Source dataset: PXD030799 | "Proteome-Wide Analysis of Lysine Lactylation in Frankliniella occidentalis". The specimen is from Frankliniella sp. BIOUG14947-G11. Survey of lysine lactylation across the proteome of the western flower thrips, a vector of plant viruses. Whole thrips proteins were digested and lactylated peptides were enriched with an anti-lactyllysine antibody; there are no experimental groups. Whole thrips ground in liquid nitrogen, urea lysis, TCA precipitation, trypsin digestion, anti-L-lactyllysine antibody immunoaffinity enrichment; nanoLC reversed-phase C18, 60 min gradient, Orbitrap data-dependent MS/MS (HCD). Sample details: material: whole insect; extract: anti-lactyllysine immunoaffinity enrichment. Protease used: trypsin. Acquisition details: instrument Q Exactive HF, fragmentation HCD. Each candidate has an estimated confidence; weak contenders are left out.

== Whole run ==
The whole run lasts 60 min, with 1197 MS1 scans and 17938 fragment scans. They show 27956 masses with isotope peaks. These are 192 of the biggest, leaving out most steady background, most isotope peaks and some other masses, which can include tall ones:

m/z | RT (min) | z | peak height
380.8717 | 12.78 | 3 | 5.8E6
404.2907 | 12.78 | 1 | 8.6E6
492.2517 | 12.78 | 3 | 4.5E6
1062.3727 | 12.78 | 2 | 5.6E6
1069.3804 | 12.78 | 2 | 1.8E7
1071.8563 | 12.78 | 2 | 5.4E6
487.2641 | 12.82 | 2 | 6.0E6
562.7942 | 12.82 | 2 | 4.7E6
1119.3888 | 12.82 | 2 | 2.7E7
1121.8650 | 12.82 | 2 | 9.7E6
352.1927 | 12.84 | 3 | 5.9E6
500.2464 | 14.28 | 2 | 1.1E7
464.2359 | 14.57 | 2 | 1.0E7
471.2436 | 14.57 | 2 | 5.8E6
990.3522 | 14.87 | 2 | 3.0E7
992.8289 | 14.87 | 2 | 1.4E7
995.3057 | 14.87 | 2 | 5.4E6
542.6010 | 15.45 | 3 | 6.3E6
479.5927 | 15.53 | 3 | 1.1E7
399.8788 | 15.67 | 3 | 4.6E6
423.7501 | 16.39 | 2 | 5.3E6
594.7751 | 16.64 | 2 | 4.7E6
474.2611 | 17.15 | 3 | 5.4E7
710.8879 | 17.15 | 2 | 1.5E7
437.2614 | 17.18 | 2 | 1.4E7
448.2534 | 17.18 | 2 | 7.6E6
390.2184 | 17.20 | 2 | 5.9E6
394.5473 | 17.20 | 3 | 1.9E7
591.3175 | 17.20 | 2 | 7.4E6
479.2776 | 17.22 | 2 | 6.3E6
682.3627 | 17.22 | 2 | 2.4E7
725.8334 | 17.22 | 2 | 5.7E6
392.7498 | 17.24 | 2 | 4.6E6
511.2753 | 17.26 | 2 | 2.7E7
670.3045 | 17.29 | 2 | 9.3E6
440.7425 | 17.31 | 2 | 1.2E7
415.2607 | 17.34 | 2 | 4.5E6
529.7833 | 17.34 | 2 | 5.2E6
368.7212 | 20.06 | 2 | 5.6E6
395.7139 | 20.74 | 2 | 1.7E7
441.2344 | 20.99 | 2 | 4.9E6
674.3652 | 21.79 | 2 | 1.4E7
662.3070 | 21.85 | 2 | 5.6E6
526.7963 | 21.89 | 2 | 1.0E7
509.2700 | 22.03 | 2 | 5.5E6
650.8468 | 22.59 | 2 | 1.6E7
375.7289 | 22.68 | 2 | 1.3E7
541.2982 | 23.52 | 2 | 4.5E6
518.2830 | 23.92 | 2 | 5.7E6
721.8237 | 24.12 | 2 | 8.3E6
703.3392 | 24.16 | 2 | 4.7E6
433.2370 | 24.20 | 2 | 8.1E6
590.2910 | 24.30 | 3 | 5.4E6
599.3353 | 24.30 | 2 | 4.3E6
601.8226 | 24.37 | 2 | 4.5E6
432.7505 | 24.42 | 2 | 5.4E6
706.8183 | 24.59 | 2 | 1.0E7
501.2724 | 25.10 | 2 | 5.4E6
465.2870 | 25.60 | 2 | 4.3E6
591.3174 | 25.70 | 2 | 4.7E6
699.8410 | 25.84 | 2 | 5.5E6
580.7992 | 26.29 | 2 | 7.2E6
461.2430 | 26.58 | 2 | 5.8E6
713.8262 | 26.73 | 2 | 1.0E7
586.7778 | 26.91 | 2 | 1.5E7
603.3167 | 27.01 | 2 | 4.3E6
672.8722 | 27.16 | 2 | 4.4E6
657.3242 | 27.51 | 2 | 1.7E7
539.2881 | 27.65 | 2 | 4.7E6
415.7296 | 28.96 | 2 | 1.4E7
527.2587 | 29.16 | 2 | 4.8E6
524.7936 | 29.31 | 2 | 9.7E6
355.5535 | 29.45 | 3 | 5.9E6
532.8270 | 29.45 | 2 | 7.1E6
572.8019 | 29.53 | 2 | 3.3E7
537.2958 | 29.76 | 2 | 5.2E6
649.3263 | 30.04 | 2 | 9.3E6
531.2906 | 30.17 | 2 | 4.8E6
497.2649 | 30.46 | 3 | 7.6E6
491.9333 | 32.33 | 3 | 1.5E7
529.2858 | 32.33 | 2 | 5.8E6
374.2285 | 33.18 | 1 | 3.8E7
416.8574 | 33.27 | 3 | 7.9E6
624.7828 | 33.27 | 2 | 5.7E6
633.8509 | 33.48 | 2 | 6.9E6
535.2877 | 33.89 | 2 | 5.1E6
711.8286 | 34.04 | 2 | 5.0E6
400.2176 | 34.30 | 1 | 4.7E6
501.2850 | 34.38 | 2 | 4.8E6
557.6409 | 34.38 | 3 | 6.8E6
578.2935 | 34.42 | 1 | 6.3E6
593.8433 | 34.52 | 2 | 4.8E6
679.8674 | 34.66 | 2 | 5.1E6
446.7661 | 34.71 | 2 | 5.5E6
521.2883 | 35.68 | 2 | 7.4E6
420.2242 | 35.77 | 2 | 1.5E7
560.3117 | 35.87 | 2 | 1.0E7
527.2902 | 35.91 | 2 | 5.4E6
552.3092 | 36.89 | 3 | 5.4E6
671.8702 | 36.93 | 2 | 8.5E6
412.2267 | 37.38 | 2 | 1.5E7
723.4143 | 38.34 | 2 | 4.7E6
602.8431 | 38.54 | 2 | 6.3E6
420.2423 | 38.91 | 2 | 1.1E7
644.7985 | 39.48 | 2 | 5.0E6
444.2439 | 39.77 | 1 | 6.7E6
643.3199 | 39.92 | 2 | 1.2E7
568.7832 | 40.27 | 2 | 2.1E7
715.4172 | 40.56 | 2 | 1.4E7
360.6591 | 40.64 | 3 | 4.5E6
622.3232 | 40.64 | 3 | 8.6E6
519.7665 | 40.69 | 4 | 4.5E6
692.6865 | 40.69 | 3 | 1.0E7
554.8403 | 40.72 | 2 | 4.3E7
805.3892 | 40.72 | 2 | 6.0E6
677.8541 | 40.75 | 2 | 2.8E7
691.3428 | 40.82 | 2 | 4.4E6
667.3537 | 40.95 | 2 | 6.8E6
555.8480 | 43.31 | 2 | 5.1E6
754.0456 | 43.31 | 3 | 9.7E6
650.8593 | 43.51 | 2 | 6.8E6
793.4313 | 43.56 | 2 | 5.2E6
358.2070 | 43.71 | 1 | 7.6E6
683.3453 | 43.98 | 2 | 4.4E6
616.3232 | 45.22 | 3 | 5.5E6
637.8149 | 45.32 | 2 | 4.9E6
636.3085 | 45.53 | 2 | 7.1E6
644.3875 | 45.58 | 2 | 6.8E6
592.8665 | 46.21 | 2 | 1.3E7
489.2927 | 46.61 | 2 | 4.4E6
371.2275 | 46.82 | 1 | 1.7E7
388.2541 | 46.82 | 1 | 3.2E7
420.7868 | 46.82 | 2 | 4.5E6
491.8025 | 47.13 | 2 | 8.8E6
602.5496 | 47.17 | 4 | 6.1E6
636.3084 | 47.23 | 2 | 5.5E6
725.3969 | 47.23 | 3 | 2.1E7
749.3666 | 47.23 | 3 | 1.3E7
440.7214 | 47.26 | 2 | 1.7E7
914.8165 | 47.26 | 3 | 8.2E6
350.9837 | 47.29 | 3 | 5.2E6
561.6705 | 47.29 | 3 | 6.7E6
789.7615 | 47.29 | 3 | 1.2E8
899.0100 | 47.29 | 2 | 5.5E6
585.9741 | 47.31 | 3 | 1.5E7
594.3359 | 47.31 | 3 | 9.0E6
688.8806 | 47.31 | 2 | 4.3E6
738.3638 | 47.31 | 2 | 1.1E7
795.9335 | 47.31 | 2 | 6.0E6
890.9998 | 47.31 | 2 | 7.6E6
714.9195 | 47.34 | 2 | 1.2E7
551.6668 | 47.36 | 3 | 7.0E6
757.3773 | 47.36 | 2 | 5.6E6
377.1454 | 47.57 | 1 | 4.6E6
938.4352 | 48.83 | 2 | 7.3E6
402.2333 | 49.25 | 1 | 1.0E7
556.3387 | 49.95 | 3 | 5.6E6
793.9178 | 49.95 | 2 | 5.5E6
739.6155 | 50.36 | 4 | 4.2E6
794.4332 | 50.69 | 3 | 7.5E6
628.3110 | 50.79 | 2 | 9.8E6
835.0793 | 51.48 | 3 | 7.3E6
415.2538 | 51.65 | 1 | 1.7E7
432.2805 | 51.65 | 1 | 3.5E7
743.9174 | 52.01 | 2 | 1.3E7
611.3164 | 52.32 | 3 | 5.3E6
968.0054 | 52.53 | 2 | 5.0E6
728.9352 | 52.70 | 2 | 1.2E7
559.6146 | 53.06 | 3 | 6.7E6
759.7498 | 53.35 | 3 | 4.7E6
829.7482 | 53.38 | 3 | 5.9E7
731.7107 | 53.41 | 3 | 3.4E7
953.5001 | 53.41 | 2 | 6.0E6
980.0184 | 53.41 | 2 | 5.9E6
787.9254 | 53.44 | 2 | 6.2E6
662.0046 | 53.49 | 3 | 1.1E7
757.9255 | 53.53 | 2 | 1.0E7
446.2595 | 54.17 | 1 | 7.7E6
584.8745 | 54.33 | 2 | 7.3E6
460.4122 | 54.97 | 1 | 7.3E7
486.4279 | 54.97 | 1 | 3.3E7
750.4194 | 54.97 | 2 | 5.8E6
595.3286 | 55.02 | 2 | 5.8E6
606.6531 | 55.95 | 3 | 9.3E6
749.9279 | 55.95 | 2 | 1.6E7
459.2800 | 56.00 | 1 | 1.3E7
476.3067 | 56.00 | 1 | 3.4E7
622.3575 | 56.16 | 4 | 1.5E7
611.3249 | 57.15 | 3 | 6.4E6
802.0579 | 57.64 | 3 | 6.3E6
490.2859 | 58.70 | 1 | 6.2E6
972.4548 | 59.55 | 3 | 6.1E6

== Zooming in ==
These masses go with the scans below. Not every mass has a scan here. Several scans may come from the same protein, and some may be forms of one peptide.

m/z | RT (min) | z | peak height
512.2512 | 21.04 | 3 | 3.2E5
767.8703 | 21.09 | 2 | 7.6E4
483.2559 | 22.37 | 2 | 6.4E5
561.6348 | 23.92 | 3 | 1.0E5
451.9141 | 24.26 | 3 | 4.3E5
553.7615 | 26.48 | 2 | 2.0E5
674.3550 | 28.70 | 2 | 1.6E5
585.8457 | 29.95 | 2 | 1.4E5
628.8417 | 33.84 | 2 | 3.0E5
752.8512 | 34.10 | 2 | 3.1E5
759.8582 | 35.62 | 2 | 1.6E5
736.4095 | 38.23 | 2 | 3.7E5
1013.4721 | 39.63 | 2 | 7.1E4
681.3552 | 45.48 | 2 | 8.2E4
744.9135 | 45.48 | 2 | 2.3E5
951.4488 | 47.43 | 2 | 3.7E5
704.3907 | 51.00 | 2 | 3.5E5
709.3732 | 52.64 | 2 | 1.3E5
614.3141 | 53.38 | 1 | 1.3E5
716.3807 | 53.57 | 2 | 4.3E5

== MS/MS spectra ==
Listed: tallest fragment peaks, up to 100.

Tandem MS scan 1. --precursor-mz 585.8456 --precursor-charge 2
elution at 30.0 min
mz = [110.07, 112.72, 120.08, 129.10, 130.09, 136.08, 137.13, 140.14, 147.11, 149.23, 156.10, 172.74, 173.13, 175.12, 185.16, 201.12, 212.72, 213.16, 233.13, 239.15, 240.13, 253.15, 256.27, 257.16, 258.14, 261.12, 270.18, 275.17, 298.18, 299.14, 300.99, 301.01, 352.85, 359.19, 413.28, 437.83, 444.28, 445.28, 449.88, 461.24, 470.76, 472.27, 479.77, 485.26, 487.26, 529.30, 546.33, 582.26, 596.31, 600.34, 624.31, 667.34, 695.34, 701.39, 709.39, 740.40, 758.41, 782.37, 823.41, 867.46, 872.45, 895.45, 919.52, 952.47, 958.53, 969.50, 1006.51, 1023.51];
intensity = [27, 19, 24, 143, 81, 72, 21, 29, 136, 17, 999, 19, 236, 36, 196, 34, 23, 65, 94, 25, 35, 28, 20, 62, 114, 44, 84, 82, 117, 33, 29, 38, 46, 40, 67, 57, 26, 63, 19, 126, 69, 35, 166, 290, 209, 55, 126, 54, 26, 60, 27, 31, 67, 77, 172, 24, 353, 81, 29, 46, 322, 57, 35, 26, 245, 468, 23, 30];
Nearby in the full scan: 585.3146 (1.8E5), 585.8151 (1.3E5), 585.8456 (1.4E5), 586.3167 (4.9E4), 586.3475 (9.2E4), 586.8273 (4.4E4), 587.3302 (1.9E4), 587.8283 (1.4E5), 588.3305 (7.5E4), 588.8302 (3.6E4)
Annotation:
175.12,y1 +R
487.26,y4 +PQS
600.34,y5 +L
701.39,y6 +T
758.41,y7 +G
958.53,y8 +K(lac)
479.77,y8(2+)
529.30,y9(2+) +V
213.16,b2 +LV
413.28,b3 +K(lac)
740.40,y7-18
470.76,y8-18(2+)
185.16,a2
359.19,internal K(lac)GT
472.27,internal K(lac)GTL
First choice: LVK(lac)GTLPQSR (prob. 0.90)

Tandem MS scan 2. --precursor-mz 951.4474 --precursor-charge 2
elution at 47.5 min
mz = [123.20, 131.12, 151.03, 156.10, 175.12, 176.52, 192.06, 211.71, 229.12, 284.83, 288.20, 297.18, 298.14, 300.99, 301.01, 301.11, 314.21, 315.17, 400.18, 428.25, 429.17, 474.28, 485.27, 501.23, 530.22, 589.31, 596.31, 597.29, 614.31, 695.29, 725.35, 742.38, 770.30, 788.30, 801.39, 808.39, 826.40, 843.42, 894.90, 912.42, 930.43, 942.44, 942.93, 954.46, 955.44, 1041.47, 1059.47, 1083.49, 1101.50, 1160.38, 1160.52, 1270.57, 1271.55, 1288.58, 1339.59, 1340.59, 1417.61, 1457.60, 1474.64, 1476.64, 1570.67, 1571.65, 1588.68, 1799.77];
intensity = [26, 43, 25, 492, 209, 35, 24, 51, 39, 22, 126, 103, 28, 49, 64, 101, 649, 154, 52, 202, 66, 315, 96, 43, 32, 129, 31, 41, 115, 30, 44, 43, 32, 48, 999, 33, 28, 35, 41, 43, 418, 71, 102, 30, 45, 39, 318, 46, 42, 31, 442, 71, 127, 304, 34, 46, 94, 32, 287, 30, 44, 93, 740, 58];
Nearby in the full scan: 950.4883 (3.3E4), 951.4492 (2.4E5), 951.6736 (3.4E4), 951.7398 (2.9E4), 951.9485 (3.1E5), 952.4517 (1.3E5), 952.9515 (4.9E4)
Annotation:
175.12,y1 +R
288.20,y2 +L
474.28,y3 +W
589.31,y4 +D
801.39,y6 +PD
930.43,y7 +E
1059.47,y8 +E
1160.52,y9 +T
1288.58,y10 +Q
1417.61,y11 +E
1474.64,y12 +G
1588.68,y13 +N
894.90,y14(2+) +K(lac)
314.21,b2 +IK(lac)
428.25,b3 +N
485.27,b4 +G
614.31,b5 +E
742.38,b6 +Q
843.42,b7 +T
1101.50,b9 +EE
912.42,y7-18
1041.47,y8-18
1270.57,y10-18
1271.55,y10-17
1570.67,y13-18
1571.65,y13-17
297.18,b2-17
596.31,b5-18
597.29,b5-17
725.35,b6-17
826.40,b7-17
954.46,b8-18
955.44,b8-17
1083.49,b9-18
942.44,precursor-18(2+)
942.93,precursor-17(2+)
301.11,internal NGE
315.17,internal K(lac)N
429.17,internal NGEQ
501.23,internal K(lac)NGE
530.22,internal DDWL
First choice: IK(lac)NGEQTEEPDDWLR (prob. 0.90)

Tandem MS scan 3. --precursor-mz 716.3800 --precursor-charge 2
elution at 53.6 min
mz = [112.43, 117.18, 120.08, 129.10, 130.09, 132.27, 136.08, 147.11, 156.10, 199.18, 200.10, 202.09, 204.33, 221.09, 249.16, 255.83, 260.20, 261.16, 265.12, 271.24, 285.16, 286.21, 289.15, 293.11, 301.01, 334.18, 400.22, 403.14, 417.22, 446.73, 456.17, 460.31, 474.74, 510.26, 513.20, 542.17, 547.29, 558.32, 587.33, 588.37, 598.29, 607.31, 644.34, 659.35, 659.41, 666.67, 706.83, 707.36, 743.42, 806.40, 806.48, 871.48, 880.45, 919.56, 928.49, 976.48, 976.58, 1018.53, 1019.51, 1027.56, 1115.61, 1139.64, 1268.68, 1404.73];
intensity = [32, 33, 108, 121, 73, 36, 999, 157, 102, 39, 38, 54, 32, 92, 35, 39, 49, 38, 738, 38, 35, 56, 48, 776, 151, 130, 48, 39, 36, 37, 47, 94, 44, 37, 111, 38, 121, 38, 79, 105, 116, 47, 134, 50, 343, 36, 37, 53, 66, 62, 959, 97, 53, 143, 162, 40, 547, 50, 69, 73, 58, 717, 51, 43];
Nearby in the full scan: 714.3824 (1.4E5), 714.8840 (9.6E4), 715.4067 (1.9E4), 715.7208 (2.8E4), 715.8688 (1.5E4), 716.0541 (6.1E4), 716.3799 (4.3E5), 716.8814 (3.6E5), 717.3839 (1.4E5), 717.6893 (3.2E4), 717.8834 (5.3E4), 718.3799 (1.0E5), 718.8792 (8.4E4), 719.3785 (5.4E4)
Annotation:
147.11,y1 +K
260.20,y2 +I
460.31,y3 +K(lac)
588.37,y4 +Q
659.41,y5 +A
806.48,y6 +F
919.56,y7 +I
976.58,y8 +G
1139.64,y9 +Y
1268.68,y10 +E
293.11,b2 +YE
456.17,b3 +Y
513.20,b4 +G
129.10,y1-18
130.09,y1-17
265.12,a2
200.10,internal AQ
221.09,internal YG
261.16,internal IF
334.18,internal YGI
400.22,internal AQK(lac)
547.29,internal FAQK(lac)
120.08,Imm-F
136.08,Imm-Y
First choice: YEYGIFAQK(lac)IK (prob. 0.90)

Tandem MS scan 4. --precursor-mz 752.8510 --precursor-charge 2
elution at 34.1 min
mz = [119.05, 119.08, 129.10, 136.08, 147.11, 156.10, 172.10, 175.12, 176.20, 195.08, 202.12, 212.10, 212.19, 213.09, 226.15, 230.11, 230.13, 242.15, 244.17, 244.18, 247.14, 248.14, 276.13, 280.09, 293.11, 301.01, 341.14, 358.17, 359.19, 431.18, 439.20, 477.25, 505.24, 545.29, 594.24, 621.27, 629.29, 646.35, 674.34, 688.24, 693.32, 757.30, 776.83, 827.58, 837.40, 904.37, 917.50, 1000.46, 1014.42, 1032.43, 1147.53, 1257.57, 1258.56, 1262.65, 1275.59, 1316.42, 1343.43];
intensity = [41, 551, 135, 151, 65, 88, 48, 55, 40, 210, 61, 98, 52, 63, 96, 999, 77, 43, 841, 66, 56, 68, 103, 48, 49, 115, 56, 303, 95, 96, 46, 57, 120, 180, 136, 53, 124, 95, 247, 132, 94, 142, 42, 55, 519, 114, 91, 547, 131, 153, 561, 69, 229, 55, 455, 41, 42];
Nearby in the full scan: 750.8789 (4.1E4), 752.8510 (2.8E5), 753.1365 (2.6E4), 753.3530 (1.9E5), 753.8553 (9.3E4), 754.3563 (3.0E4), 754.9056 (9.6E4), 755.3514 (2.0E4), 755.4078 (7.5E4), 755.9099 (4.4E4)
Annotation:
147.11,y1 +K
244.17,y2 +P
359.19,y3 +D
545.29,y4 +K(cm)
674.34,y5 +E
837.40,y6 +Y
1000.46,y7 +Y
1147.53,y8 +F
1275.59,y9 +Q
230.11,b2 +TQ
358.17,b3 +Q
505.24,b4 +F
129.10,y1-18
226.15,y2-18
1257.57,y9-18
1258.56,y9-17
629.29,y9-18(2+)
693.32,y10-18(2+)
212.10,b2-18
213.09,b2-17
341.14,b3-17
202.12,a2
477.25,a4
248.14,internal QF-28
276.13,internal QF
293.11,internal YE
431.18,internal EK(cm)D
439.20,internal QFY
594.24,internal YEK(cm)D
136.08,Imm-Y
First choice: TQQFYYEK(cm)DPK (prob. 0.75)

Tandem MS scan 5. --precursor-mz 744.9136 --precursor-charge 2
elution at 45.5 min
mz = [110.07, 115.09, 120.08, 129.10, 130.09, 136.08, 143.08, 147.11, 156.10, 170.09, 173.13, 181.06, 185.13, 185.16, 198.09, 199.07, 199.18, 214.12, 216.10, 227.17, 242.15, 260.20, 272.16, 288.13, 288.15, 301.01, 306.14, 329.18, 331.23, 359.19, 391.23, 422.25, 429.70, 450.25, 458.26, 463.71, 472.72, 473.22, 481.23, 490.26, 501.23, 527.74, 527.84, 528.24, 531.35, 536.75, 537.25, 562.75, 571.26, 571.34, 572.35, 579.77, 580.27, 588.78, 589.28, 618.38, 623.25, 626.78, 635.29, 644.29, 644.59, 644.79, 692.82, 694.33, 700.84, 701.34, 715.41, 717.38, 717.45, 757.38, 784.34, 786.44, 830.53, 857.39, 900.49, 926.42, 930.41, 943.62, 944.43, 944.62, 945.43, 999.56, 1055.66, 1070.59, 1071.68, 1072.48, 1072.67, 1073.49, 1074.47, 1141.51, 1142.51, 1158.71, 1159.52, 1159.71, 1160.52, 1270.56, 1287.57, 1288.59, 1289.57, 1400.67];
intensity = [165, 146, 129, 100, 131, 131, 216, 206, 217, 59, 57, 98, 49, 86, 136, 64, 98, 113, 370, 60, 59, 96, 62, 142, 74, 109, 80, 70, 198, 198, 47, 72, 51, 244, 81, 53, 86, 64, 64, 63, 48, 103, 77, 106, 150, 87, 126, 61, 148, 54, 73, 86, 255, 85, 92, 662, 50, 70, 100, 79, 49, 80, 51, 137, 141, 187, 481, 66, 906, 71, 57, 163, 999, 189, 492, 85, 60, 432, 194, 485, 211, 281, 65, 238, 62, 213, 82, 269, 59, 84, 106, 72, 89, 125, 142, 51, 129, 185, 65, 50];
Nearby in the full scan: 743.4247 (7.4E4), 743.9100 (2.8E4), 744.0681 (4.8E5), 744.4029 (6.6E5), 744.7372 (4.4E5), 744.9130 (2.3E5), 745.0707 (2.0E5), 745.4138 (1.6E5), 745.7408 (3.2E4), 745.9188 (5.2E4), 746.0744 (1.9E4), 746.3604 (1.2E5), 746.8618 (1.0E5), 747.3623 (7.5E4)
Annotation:
715.41,y6
786.44,y7 +A
900.49,y8 +N
999.56,y9 +V
1070.59,y10 +A
306.14,b3 +GTF
490.26,b5 +LA
288.13,b3-18
757.38,b8-17
120.08,Imm-F
First choice: GTFLAVNAPSGK(lac)VR (prob. 0.40)

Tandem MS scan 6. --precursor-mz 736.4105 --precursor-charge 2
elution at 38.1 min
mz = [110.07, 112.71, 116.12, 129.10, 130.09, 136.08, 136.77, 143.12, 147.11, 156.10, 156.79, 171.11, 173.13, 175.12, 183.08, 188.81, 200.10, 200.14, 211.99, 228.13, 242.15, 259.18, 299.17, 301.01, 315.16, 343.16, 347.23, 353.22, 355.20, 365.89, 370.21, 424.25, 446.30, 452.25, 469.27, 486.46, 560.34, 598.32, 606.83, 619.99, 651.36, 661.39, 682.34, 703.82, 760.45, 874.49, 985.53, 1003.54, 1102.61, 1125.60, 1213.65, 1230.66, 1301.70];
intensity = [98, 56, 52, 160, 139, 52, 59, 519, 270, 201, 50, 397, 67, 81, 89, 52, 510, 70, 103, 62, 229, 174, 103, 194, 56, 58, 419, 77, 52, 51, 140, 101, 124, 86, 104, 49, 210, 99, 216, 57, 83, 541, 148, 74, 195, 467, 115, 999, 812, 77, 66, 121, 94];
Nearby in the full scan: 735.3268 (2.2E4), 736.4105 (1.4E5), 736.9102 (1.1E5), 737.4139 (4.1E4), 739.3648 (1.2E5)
Annotation:
147.11,y1 +K
347.23,y2 +K(lac)
446.30,y3 +V
560.34,y4 +N
661.39,y5 +T
760.45,y6 +V
874.49,y7 +N
1003.54,y8 +E
1102.61,y9 +V
1230.66,y10 +Q
1301.70,y11 +A
651.36,y11(2+)
171.11,b2 +GI
242.15,b3 +A
370.21,b4 +Q
469.27,b5 +V
598.32,b6 +E
1125.60,b11
129.10,y1-18
130.09,y1-17
985.53,y8-18
1213.65,y10-17
606.83,y10-18(2+)
452.25,b5-17
143.12,a2
200.10,internal AQ
200.14,internal QV-28
228.13,internal QV
299.17,internal AQV
315.16,internal NVT
343.16,internal VEN
First choice: GIAQVENVTNVK(lac)K (prob. 0.90)

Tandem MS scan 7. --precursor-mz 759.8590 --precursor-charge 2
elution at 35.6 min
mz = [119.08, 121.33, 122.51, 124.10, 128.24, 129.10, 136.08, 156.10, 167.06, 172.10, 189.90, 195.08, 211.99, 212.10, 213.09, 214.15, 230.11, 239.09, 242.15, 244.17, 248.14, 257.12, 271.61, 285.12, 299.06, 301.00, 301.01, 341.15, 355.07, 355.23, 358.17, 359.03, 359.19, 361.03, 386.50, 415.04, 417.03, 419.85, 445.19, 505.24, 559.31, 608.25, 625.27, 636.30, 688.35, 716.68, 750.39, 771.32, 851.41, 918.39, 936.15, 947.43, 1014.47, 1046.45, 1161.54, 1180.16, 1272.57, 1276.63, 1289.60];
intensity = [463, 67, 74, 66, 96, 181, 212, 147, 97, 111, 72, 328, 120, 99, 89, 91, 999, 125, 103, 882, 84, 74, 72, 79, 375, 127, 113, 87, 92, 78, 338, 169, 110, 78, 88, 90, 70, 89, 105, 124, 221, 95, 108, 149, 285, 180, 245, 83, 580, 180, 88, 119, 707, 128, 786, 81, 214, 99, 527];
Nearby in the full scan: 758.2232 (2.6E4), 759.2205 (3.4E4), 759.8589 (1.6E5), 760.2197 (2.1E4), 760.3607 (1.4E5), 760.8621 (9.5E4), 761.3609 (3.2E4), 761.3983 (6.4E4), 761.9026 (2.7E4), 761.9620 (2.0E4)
Annotation:
244.17,y2 +PK
359.19,y3 +D
559.31,y4 +K(lac)
688.35,y5 +E
851.41,y6 +Y
1014.47,y7 +Y
1161.54,y8 +F
1289.60,y9 +Q
230.11,b2 +TQ
358.17,b3 +Q
505.24,b4 +F
129.10,y1-18
1272.57,y9-17
636.30,y9-18(2+)
212.10,b2-18
213.09,b2-17
341.15,b3-17
257.12,internal QQ
445.19,internal EK(lac)D
608.25,internal YEK(lac)D
136.08,Imm-Y
First choice: TQQFYYEK(lac)DPK (prob. 0.90)

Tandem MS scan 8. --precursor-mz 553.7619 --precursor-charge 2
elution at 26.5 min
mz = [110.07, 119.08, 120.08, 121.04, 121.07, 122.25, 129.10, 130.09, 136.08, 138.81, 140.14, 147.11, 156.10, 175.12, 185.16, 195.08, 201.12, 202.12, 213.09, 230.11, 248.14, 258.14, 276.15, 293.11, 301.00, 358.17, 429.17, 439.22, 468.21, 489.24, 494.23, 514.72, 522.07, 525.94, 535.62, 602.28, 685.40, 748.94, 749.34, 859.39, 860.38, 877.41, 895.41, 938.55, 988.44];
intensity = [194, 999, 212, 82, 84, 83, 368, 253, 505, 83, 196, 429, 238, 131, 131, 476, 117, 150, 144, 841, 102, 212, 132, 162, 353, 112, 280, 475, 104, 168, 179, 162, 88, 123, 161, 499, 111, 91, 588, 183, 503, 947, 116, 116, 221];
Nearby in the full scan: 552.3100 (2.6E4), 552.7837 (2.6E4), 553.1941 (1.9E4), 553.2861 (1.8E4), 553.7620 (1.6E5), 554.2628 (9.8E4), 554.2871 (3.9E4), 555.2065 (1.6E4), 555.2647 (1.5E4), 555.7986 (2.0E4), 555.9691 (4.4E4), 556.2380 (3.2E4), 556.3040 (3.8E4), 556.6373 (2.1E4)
Relative to scan 7, the neutral mass is about 412.19 Da lighter. Shared peaks include scan 7's b2 and b3. Shifted by that mass: that scan's y4 to 147.11 (y1 here), y5 to 276.15 (y2 here), y6 to 439.22 (y3 here), y7 to 602.28 (y4 here), y8 to 749.34 (y5 here).
Annotation:
147.11,y1 +K
276.15,y2 +E
439.22,y3 +Y
602.28,y4 +Y
749.34,y5 +F
877.41,y6 +Q
230.11,b2 +TQ
358.17,b3 +Q
129.10,y1-18
130.09,y1-17
258.14,y2-18
859.39,y6-18
860.38,y6-17
988.44,y7-17
494.23,y7-18(2+)
213.09,b2-17
202.12,a2
293.11,internal YE
120.08,Imm-F
136.08,Imm-Y
First choice: TQQFYYEK (prob. 0.99)

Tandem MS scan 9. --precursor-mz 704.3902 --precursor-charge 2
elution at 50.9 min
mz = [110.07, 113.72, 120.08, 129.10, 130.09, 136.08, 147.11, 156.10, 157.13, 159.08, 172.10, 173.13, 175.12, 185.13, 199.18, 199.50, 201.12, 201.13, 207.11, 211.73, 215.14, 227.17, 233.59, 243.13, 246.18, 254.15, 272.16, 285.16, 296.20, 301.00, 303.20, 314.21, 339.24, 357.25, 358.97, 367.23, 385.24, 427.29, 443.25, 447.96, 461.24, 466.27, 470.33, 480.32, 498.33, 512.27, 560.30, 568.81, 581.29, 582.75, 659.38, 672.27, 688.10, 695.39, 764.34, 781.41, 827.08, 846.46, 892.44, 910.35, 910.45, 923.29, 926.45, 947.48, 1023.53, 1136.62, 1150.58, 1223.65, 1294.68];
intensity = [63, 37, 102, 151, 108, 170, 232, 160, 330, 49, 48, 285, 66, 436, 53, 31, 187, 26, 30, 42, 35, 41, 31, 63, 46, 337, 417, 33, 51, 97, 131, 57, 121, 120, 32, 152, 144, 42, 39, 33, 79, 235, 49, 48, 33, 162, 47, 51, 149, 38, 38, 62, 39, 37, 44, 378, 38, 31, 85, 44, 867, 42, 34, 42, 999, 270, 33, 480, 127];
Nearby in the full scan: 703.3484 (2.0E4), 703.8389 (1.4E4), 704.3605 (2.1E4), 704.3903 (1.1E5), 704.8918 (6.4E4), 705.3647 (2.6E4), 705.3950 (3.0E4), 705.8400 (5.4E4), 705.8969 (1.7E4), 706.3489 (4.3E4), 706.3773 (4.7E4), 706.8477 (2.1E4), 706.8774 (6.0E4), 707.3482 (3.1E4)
Annotation:
147.11,y1 +K
246.18,y2 +V
303.20,y3 +G
466.27,y4 +Y
581.29,y5 +D
781.41,y6 +K(lac)
910.45,y7 +E
1023.53,y8 +L
512.27,y8(2+)
1136.62,y9 +L
568.81,y9(2+)
1223.65,y10 +S
1294.68,y11 +A
185.13,b2 +LA
272.16,b3 +S
385.24,b4 +L
498.33,b5 +L
129.10,y1-18
130.09,y1-17
892.44,y7-18
560.30,y9-17(2+)
254.15,b3-18
367.23,b4-18
480.32,b5-18
157.13,a2
357.25,a4
470.33,a5
695.39,precursor-18(2+)
159.08,internal AS
173.13,internal SL-28
199.18,internal LL-28
201.12,internal SL
215.14,internal LE-28
227.17,internal LL
243.13,internal LE
296.20,internal SLL-18
314.21,internal SLL
443.25,internal LEK(lac)
136.08,Imm-Y
First choice: LASLLEK(lac)DYGVK (prob. 0.90)

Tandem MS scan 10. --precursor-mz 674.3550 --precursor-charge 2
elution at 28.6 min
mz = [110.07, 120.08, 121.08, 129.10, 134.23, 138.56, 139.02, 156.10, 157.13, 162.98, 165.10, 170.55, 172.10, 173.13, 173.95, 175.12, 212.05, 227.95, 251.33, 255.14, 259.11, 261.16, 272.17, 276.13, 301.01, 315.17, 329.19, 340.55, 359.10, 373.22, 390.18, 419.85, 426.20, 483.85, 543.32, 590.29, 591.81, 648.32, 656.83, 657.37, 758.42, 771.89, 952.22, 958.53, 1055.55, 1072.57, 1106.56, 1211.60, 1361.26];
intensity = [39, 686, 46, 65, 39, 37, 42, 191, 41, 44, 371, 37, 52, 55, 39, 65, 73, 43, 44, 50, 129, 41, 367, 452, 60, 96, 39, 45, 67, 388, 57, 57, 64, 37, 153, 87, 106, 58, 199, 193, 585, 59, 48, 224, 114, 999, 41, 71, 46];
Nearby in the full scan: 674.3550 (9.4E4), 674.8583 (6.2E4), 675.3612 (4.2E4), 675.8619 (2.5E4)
Annotation:
175.12,y1 +R
272.17,y2 +P
373.22,y3 +T
543.32,y5 +GI
657.37,y6 +N
329.19,y6(2+)
758.42,y7 +T
958.53,y8 +K(lac)
1072.57,y9 +N
276.13,b2 +FQ
390.18,b3 +N
590.29,b4 +K(lac)
255.14,y2-17
1055.55,y9-17
591.81,y10-18(2+)
259.11,b2-17
315.17,internal NK(lac)
120.08,Imm-F
First choice: FQNK(lac)TNGITPR (prob. 0.90)

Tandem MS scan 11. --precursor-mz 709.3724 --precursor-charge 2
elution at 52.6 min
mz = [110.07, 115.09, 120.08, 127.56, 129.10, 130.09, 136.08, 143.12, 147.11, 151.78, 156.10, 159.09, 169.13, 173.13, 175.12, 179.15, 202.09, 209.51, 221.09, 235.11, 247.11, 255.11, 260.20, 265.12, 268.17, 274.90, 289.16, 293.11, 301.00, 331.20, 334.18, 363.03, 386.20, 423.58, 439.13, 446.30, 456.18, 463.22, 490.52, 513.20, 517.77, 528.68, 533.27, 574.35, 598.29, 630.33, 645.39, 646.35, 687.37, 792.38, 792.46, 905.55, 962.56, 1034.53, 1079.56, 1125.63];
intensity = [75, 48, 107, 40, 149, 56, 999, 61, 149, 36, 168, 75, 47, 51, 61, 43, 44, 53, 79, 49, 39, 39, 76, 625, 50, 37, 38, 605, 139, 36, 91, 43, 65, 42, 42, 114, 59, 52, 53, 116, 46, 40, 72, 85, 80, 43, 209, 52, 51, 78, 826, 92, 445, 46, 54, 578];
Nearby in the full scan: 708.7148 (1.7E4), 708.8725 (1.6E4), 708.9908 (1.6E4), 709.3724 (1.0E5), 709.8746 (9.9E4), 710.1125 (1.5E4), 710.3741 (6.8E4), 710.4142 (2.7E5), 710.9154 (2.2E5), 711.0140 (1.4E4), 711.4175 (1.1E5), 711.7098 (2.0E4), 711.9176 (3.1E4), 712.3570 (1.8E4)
Against scan 3, this peptide measures about 14.02 Da lighter. The peaks in common include scan 3's b2, b3, b4, y1 and y2. Moved by the same mass: that scan's y3 to 446.30, y4 to 574.35, y5 to 645.39, y6 to 792.46, y7 to 905.55.
Annotation:
147.11,y1 +K
260.20,y2 +I
446.30,y3 +K(cm)
574.35,y4 +Q
645.39,y5 +A
792.46,y6 +F
905.55,y7 +I
962.56,y8 +G
1125.63,y9 +Y
293.11,b2 +YE
456.18,b3 +Y
513.20,b4 +G
129.10,y1-18
130.09,y1-17
265.12,a2
221.09,internal YG
334.18,internal YGI
386.20,internal AQK(cm)
463.22,internal EYGI
533.27,internal FAQK(cm)
120.08,Imm-F
136.08,Imm-Y
First choice: YEYGIFAQK(cm)IK (prob. 0.75)

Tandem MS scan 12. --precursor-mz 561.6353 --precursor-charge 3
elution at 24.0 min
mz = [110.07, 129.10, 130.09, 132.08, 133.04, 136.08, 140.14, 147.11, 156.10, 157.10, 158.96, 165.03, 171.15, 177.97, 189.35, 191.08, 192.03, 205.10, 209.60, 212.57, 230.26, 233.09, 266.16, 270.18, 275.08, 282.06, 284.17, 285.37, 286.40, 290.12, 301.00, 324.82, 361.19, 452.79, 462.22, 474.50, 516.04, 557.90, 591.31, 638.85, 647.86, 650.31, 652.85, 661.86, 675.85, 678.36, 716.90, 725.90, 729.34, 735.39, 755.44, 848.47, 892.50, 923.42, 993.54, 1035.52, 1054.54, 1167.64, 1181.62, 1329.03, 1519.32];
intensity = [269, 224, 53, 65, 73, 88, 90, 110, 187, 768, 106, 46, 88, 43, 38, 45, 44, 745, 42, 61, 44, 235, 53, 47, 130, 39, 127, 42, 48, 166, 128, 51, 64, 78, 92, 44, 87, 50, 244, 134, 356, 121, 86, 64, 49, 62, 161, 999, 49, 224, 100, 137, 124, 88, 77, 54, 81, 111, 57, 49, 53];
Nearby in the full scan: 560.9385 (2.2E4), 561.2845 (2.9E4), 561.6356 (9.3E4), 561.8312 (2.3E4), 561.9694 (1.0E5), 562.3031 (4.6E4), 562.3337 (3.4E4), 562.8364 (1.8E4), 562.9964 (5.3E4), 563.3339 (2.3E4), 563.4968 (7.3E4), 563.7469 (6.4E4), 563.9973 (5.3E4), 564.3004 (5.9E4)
Annotation:
147.11,y1 +K
284.17,y2 +H
755.44,y6
892.50,y7 +H
993.54,y8 +T
1181.62,y10 +ST
591.31,y10(2+)
647.86,y11(2+) +L
725.90,y13(2+) +GV
233.09,b2 +TM
290.12,b3 +G
129.10,y1-18
130.09,y1-17
266.16,y2-18
638.85,y11-18(2+)
716.90,y13-18(2+)
205.10,a2
157.10,internal GV
270.18,internal GVL
110.07,Imm-H
First choice: TMGVLSTTHSK(lac)AIHK (prob. 0.85)

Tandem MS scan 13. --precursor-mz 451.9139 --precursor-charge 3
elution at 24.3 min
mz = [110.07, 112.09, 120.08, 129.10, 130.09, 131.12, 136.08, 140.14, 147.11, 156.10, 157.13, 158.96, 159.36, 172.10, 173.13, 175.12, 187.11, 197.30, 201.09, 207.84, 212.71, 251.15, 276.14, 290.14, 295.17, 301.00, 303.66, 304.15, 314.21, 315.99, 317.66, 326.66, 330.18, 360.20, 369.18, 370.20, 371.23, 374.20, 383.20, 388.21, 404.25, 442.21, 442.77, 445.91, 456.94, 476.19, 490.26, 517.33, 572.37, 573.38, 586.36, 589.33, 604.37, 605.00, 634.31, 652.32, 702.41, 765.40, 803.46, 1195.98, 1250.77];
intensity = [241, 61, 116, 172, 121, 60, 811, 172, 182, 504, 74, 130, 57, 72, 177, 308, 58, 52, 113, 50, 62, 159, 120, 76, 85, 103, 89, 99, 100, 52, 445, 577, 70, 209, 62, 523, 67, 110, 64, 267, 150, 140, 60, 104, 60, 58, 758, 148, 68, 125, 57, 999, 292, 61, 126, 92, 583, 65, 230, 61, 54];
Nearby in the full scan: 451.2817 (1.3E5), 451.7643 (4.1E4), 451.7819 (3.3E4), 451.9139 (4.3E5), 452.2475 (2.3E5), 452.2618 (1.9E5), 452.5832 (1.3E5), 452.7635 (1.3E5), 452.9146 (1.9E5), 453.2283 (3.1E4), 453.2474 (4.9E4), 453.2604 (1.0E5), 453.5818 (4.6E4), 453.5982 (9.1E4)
Annotation:
175.12,y1 +R
290.14,y2 +D
490.26,y3 +K(lac)
589.33,y4 +V
295.17,y4(2+)
702.41,y5 +L
803.46,y6 +T
251.15,b2 +HL
388.21,b3 +H
276.14,b4(2+) +Y
652.32,b5 +T
326.66,b5(2+)
765.40,b6 +L
383.20,b6(2+)
370.20,b3-18
634.31,b5-18
317.66,b5-18(2+)
374.20,b6-18(2+)
445.91,precursor-18(3+)
314.21,internal TLV
110.07,Imm-H
112.09,Imm-R-17
136.08,Imm-Y
First choice: HLHYTLVK(lac)DR (prob. 0.90)

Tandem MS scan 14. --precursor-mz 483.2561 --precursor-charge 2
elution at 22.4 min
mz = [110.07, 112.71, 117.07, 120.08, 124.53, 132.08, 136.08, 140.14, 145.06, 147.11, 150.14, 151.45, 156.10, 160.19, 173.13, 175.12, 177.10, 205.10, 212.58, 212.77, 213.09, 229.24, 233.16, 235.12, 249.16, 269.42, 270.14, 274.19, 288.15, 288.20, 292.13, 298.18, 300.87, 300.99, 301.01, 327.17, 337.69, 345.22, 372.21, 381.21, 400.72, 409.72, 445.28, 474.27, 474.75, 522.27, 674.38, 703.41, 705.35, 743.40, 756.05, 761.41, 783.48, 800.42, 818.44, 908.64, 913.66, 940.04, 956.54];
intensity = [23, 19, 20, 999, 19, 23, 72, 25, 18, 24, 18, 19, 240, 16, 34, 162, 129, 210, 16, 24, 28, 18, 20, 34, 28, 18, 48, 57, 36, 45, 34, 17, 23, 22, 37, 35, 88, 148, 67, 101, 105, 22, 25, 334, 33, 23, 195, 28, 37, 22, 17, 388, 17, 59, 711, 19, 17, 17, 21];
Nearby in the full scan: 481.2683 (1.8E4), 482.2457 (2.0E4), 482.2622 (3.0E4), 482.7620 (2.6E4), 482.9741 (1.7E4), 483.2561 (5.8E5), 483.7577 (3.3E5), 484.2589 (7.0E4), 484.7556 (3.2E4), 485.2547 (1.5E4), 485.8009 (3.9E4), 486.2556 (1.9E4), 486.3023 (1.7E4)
Annotation:
175.12,y1 +R
274.19,y2 +V
345.22,y3 +A
474.27,y4 +E
674.38,y5 +K(lac)
337.69,y5(2+)
761.41,y6 +S
381.21,y6(2+)
818.44,y7 +G
409.72,y7(2+)
205.10,b2 +FG
292.13,b3 +S
743.40,y6-18
372.21,y6-18(2+)
800.42,y7-18
400.72,y7-18(2+)
177.10,a2
117.07,internal GS-28
145.06,internal GS
270.14,internal SK(lac)-18
288.15,internal SK(lac)
120.08,Imm-F
First choice: FGSK(lac)EAVR (prob. 0.90)

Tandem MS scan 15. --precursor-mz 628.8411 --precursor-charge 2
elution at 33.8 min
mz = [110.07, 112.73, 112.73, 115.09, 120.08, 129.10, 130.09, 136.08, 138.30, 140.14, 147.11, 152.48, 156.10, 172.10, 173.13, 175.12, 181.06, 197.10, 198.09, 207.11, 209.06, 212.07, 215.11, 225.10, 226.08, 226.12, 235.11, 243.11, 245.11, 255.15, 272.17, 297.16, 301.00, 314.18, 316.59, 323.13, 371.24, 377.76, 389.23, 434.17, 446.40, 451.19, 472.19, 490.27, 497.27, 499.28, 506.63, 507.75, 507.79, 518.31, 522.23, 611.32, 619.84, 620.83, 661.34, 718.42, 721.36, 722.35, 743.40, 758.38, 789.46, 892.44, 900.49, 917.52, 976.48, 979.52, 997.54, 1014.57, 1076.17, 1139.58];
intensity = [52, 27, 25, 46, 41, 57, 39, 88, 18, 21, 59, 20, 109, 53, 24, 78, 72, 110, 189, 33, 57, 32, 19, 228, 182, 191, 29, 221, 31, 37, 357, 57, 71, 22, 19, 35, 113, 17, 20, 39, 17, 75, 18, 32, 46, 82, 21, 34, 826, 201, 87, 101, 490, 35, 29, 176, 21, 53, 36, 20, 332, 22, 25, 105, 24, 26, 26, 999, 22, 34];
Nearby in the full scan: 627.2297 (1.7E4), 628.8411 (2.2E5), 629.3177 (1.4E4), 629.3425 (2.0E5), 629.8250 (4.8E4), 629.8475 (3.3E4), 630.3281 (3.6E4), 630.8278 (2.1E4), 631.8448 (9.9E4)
Annotation:
175.12,y1 +R
272.17,y2 +P
371.24,y3 +V
518.31,y4 +F
718.42,y5 +K(lac)
789.46,y6 +A
917.52,y7 +Q
1014.57,y8 +P
507.79,y8(2+)
243.11,b2 +QN
255.15,y2-17
900.49,y7-17
997.54,y8-17
499.28,y8-17(2+)
225.10,b2-18
226.08,b2-17
323.13,b3-17
451.19,b4-17
522.23,b5-17
721.36,b6-18
722.35,b6-17
215.11,a2
619.84,precursor-18(2+)
226.12,internal PQ
297.16,internal PQA
497.27,internal PQAK(lac)
743.40,internal PQAK(lac)FV
120.08,Imm-F
First choice: QNPQAK(lac)FVPR (prob. 0.90)

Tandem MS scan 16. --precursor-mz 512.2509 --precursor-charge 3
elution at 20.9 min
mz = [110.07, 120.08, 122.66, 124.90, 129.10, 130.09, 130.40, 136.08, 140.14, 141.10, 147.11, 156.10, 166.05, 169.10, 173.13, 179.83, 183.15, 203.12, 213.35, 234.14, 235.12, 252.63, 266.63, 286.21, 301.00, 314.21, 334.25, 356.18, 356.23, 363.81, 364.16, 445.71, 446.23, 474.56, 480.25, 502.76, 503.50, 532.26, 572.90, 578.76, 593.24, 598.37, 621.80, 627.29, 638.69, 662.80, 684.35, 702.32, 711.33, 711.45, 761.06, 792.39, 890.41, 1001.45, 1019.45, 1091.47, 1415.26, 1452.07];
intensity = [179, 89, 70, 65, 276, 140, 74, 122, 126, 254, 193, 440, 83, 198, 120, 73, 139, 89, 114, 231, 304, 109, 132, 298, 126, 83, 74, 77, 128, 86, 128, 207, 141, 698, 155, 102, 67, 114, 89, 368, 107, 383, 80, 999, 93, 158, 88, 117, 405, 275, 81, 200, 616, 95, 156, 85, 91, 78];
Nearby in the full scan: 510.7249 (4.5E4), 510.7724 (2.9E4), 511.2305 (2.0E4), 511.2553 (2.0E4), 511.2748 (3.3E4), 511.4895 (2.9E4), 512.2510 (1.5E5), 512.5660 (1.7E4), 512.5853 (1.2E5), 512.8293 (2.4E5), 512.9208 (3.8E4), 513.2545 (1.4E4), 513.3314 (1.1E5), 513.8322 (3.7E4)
Annotation:
147.11,y1 +K
234.14,y2 +S
593.24,y5 +DDE
890.41,y7 +PK(lac)
445.71,y7(2+)
1019.45,y8 +E
578.76,y9(2+) +H
627.29,y10(2+) +P
662.80,y11(2+) +A
711.33,y12(2+) +P
474.56,y12(3+)
129.10,y1-18
130.09,y1-17
702.32,y12-18(2+)
183.15,a2
364.16,internal PHE
110.07,Imm-H
First choice: LPAPHEPK(lac)DDESK (prob. 0.85)

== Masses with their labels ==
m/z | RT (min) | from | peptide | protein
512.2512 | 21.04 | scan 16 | LPAPHEPK(lac)DDESK | Alpha-1,4 glucan phosphorylase (A0A6J1SCP9)
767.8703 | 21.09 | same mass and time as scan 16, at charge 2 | LPAPHEPK(lac)DDESK | Alpha-1,4 glucan phosphorylase (A0A6J1SCP9)
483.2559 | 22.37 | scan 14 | FGSK(lac)EAVR | Alpha-1,4 glucan phosphorylase (A0A6J1SCP9)
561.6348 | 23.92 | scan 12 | TMGVLSTTHSK(lac)AIHK | (S)-3-amino-2-methylpropionate transaminase (A0A6J1S4Z3)
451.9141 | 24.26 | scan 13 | HLHYTLVK(lac)DR | Alpha-1,4 glucan phosphorylase (A0A6J1SCP9)
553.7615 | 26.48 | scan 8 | TQQFYYEK | Alpha-1,4 glucan phosphorylase (A0A6J1SCP9)
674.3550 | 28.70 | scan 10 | FQNK(lac)TNGITPR | Alpha-1,4 glucan phosphorylase (A0A6J1SCP9)
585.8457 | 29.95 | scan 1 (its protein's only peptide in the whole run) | LVK(lac)GTLPQSR | Probable hydroxyacid-oxoacid transhydrogenase, mitochondrial (A0A9C6XSF8) (rests on one peptide)
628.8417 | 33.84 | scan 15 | QNPQAK(lac)FVPR | Alpha-1,4 glucan phosphorylase (A0A6J1SCP9)
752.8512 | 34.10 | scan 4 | TQQFYYEK(cm)DPK (uncertain) | Alpha-1,4 glucan phosphorylase (A0A6J1SCP9), if the peptide is right
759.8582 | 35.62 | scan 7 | TQQFYYEK(lac)DPK | Alpha-1,4 glucan phosphorylase (A0A6J1SCP9)
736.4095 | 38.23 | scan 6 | GIAQVENVTNVK(lac)K | Alpha-1,4 glucan phosphorylase (A0A6J1SCP9)
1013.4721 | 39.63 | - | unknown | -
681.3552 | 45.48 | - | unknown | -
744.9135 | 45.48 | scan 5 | GTFLAVNAPSGK(lac)VR (only a guess) | (S)-3-amino-2-methylpropionate transaminase (A0A6J1S4Z3), if the peptide is right
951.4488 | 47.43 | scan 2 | IK(lac)NGEQTEEPDDWLR | Alpha-1,4 glucan phosphorylase (A0A6J1SCP9)
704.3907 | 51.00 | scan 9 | LASLLEK(lac)DYGVK | Alpha-1,4 glucan phosphorylase (A0A6J1SCP9)
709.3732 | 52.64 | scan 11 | YEYGIFAQK(cm)IK (uncertain) | Alpha-1,4 glucan phosphorylase (A0A6J1SCP9), if the peptide is right
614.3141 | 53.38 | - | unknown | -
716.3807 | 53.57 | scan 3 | YEYGIFAQK(lac)IK | Alpha-1,4 glucan phosphorylase (A0A6J1SCP9)

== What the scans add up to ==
- Scans 2, 3, 6, 7, 8, 9, 10, 13, 14, 15 and 16: 11 peptides of Alpha-1,4 glucan phosphorylase (LOC113206561, A0A6J1SCP9, Frankliniella occidentalis). These scans cover residues 18-30, 35-44, 71-81, 162-185, 317-324, 480-490, 546-557, 593-602 and 835-847 of its 847 residues. Scans 4 and 11 may belong here too.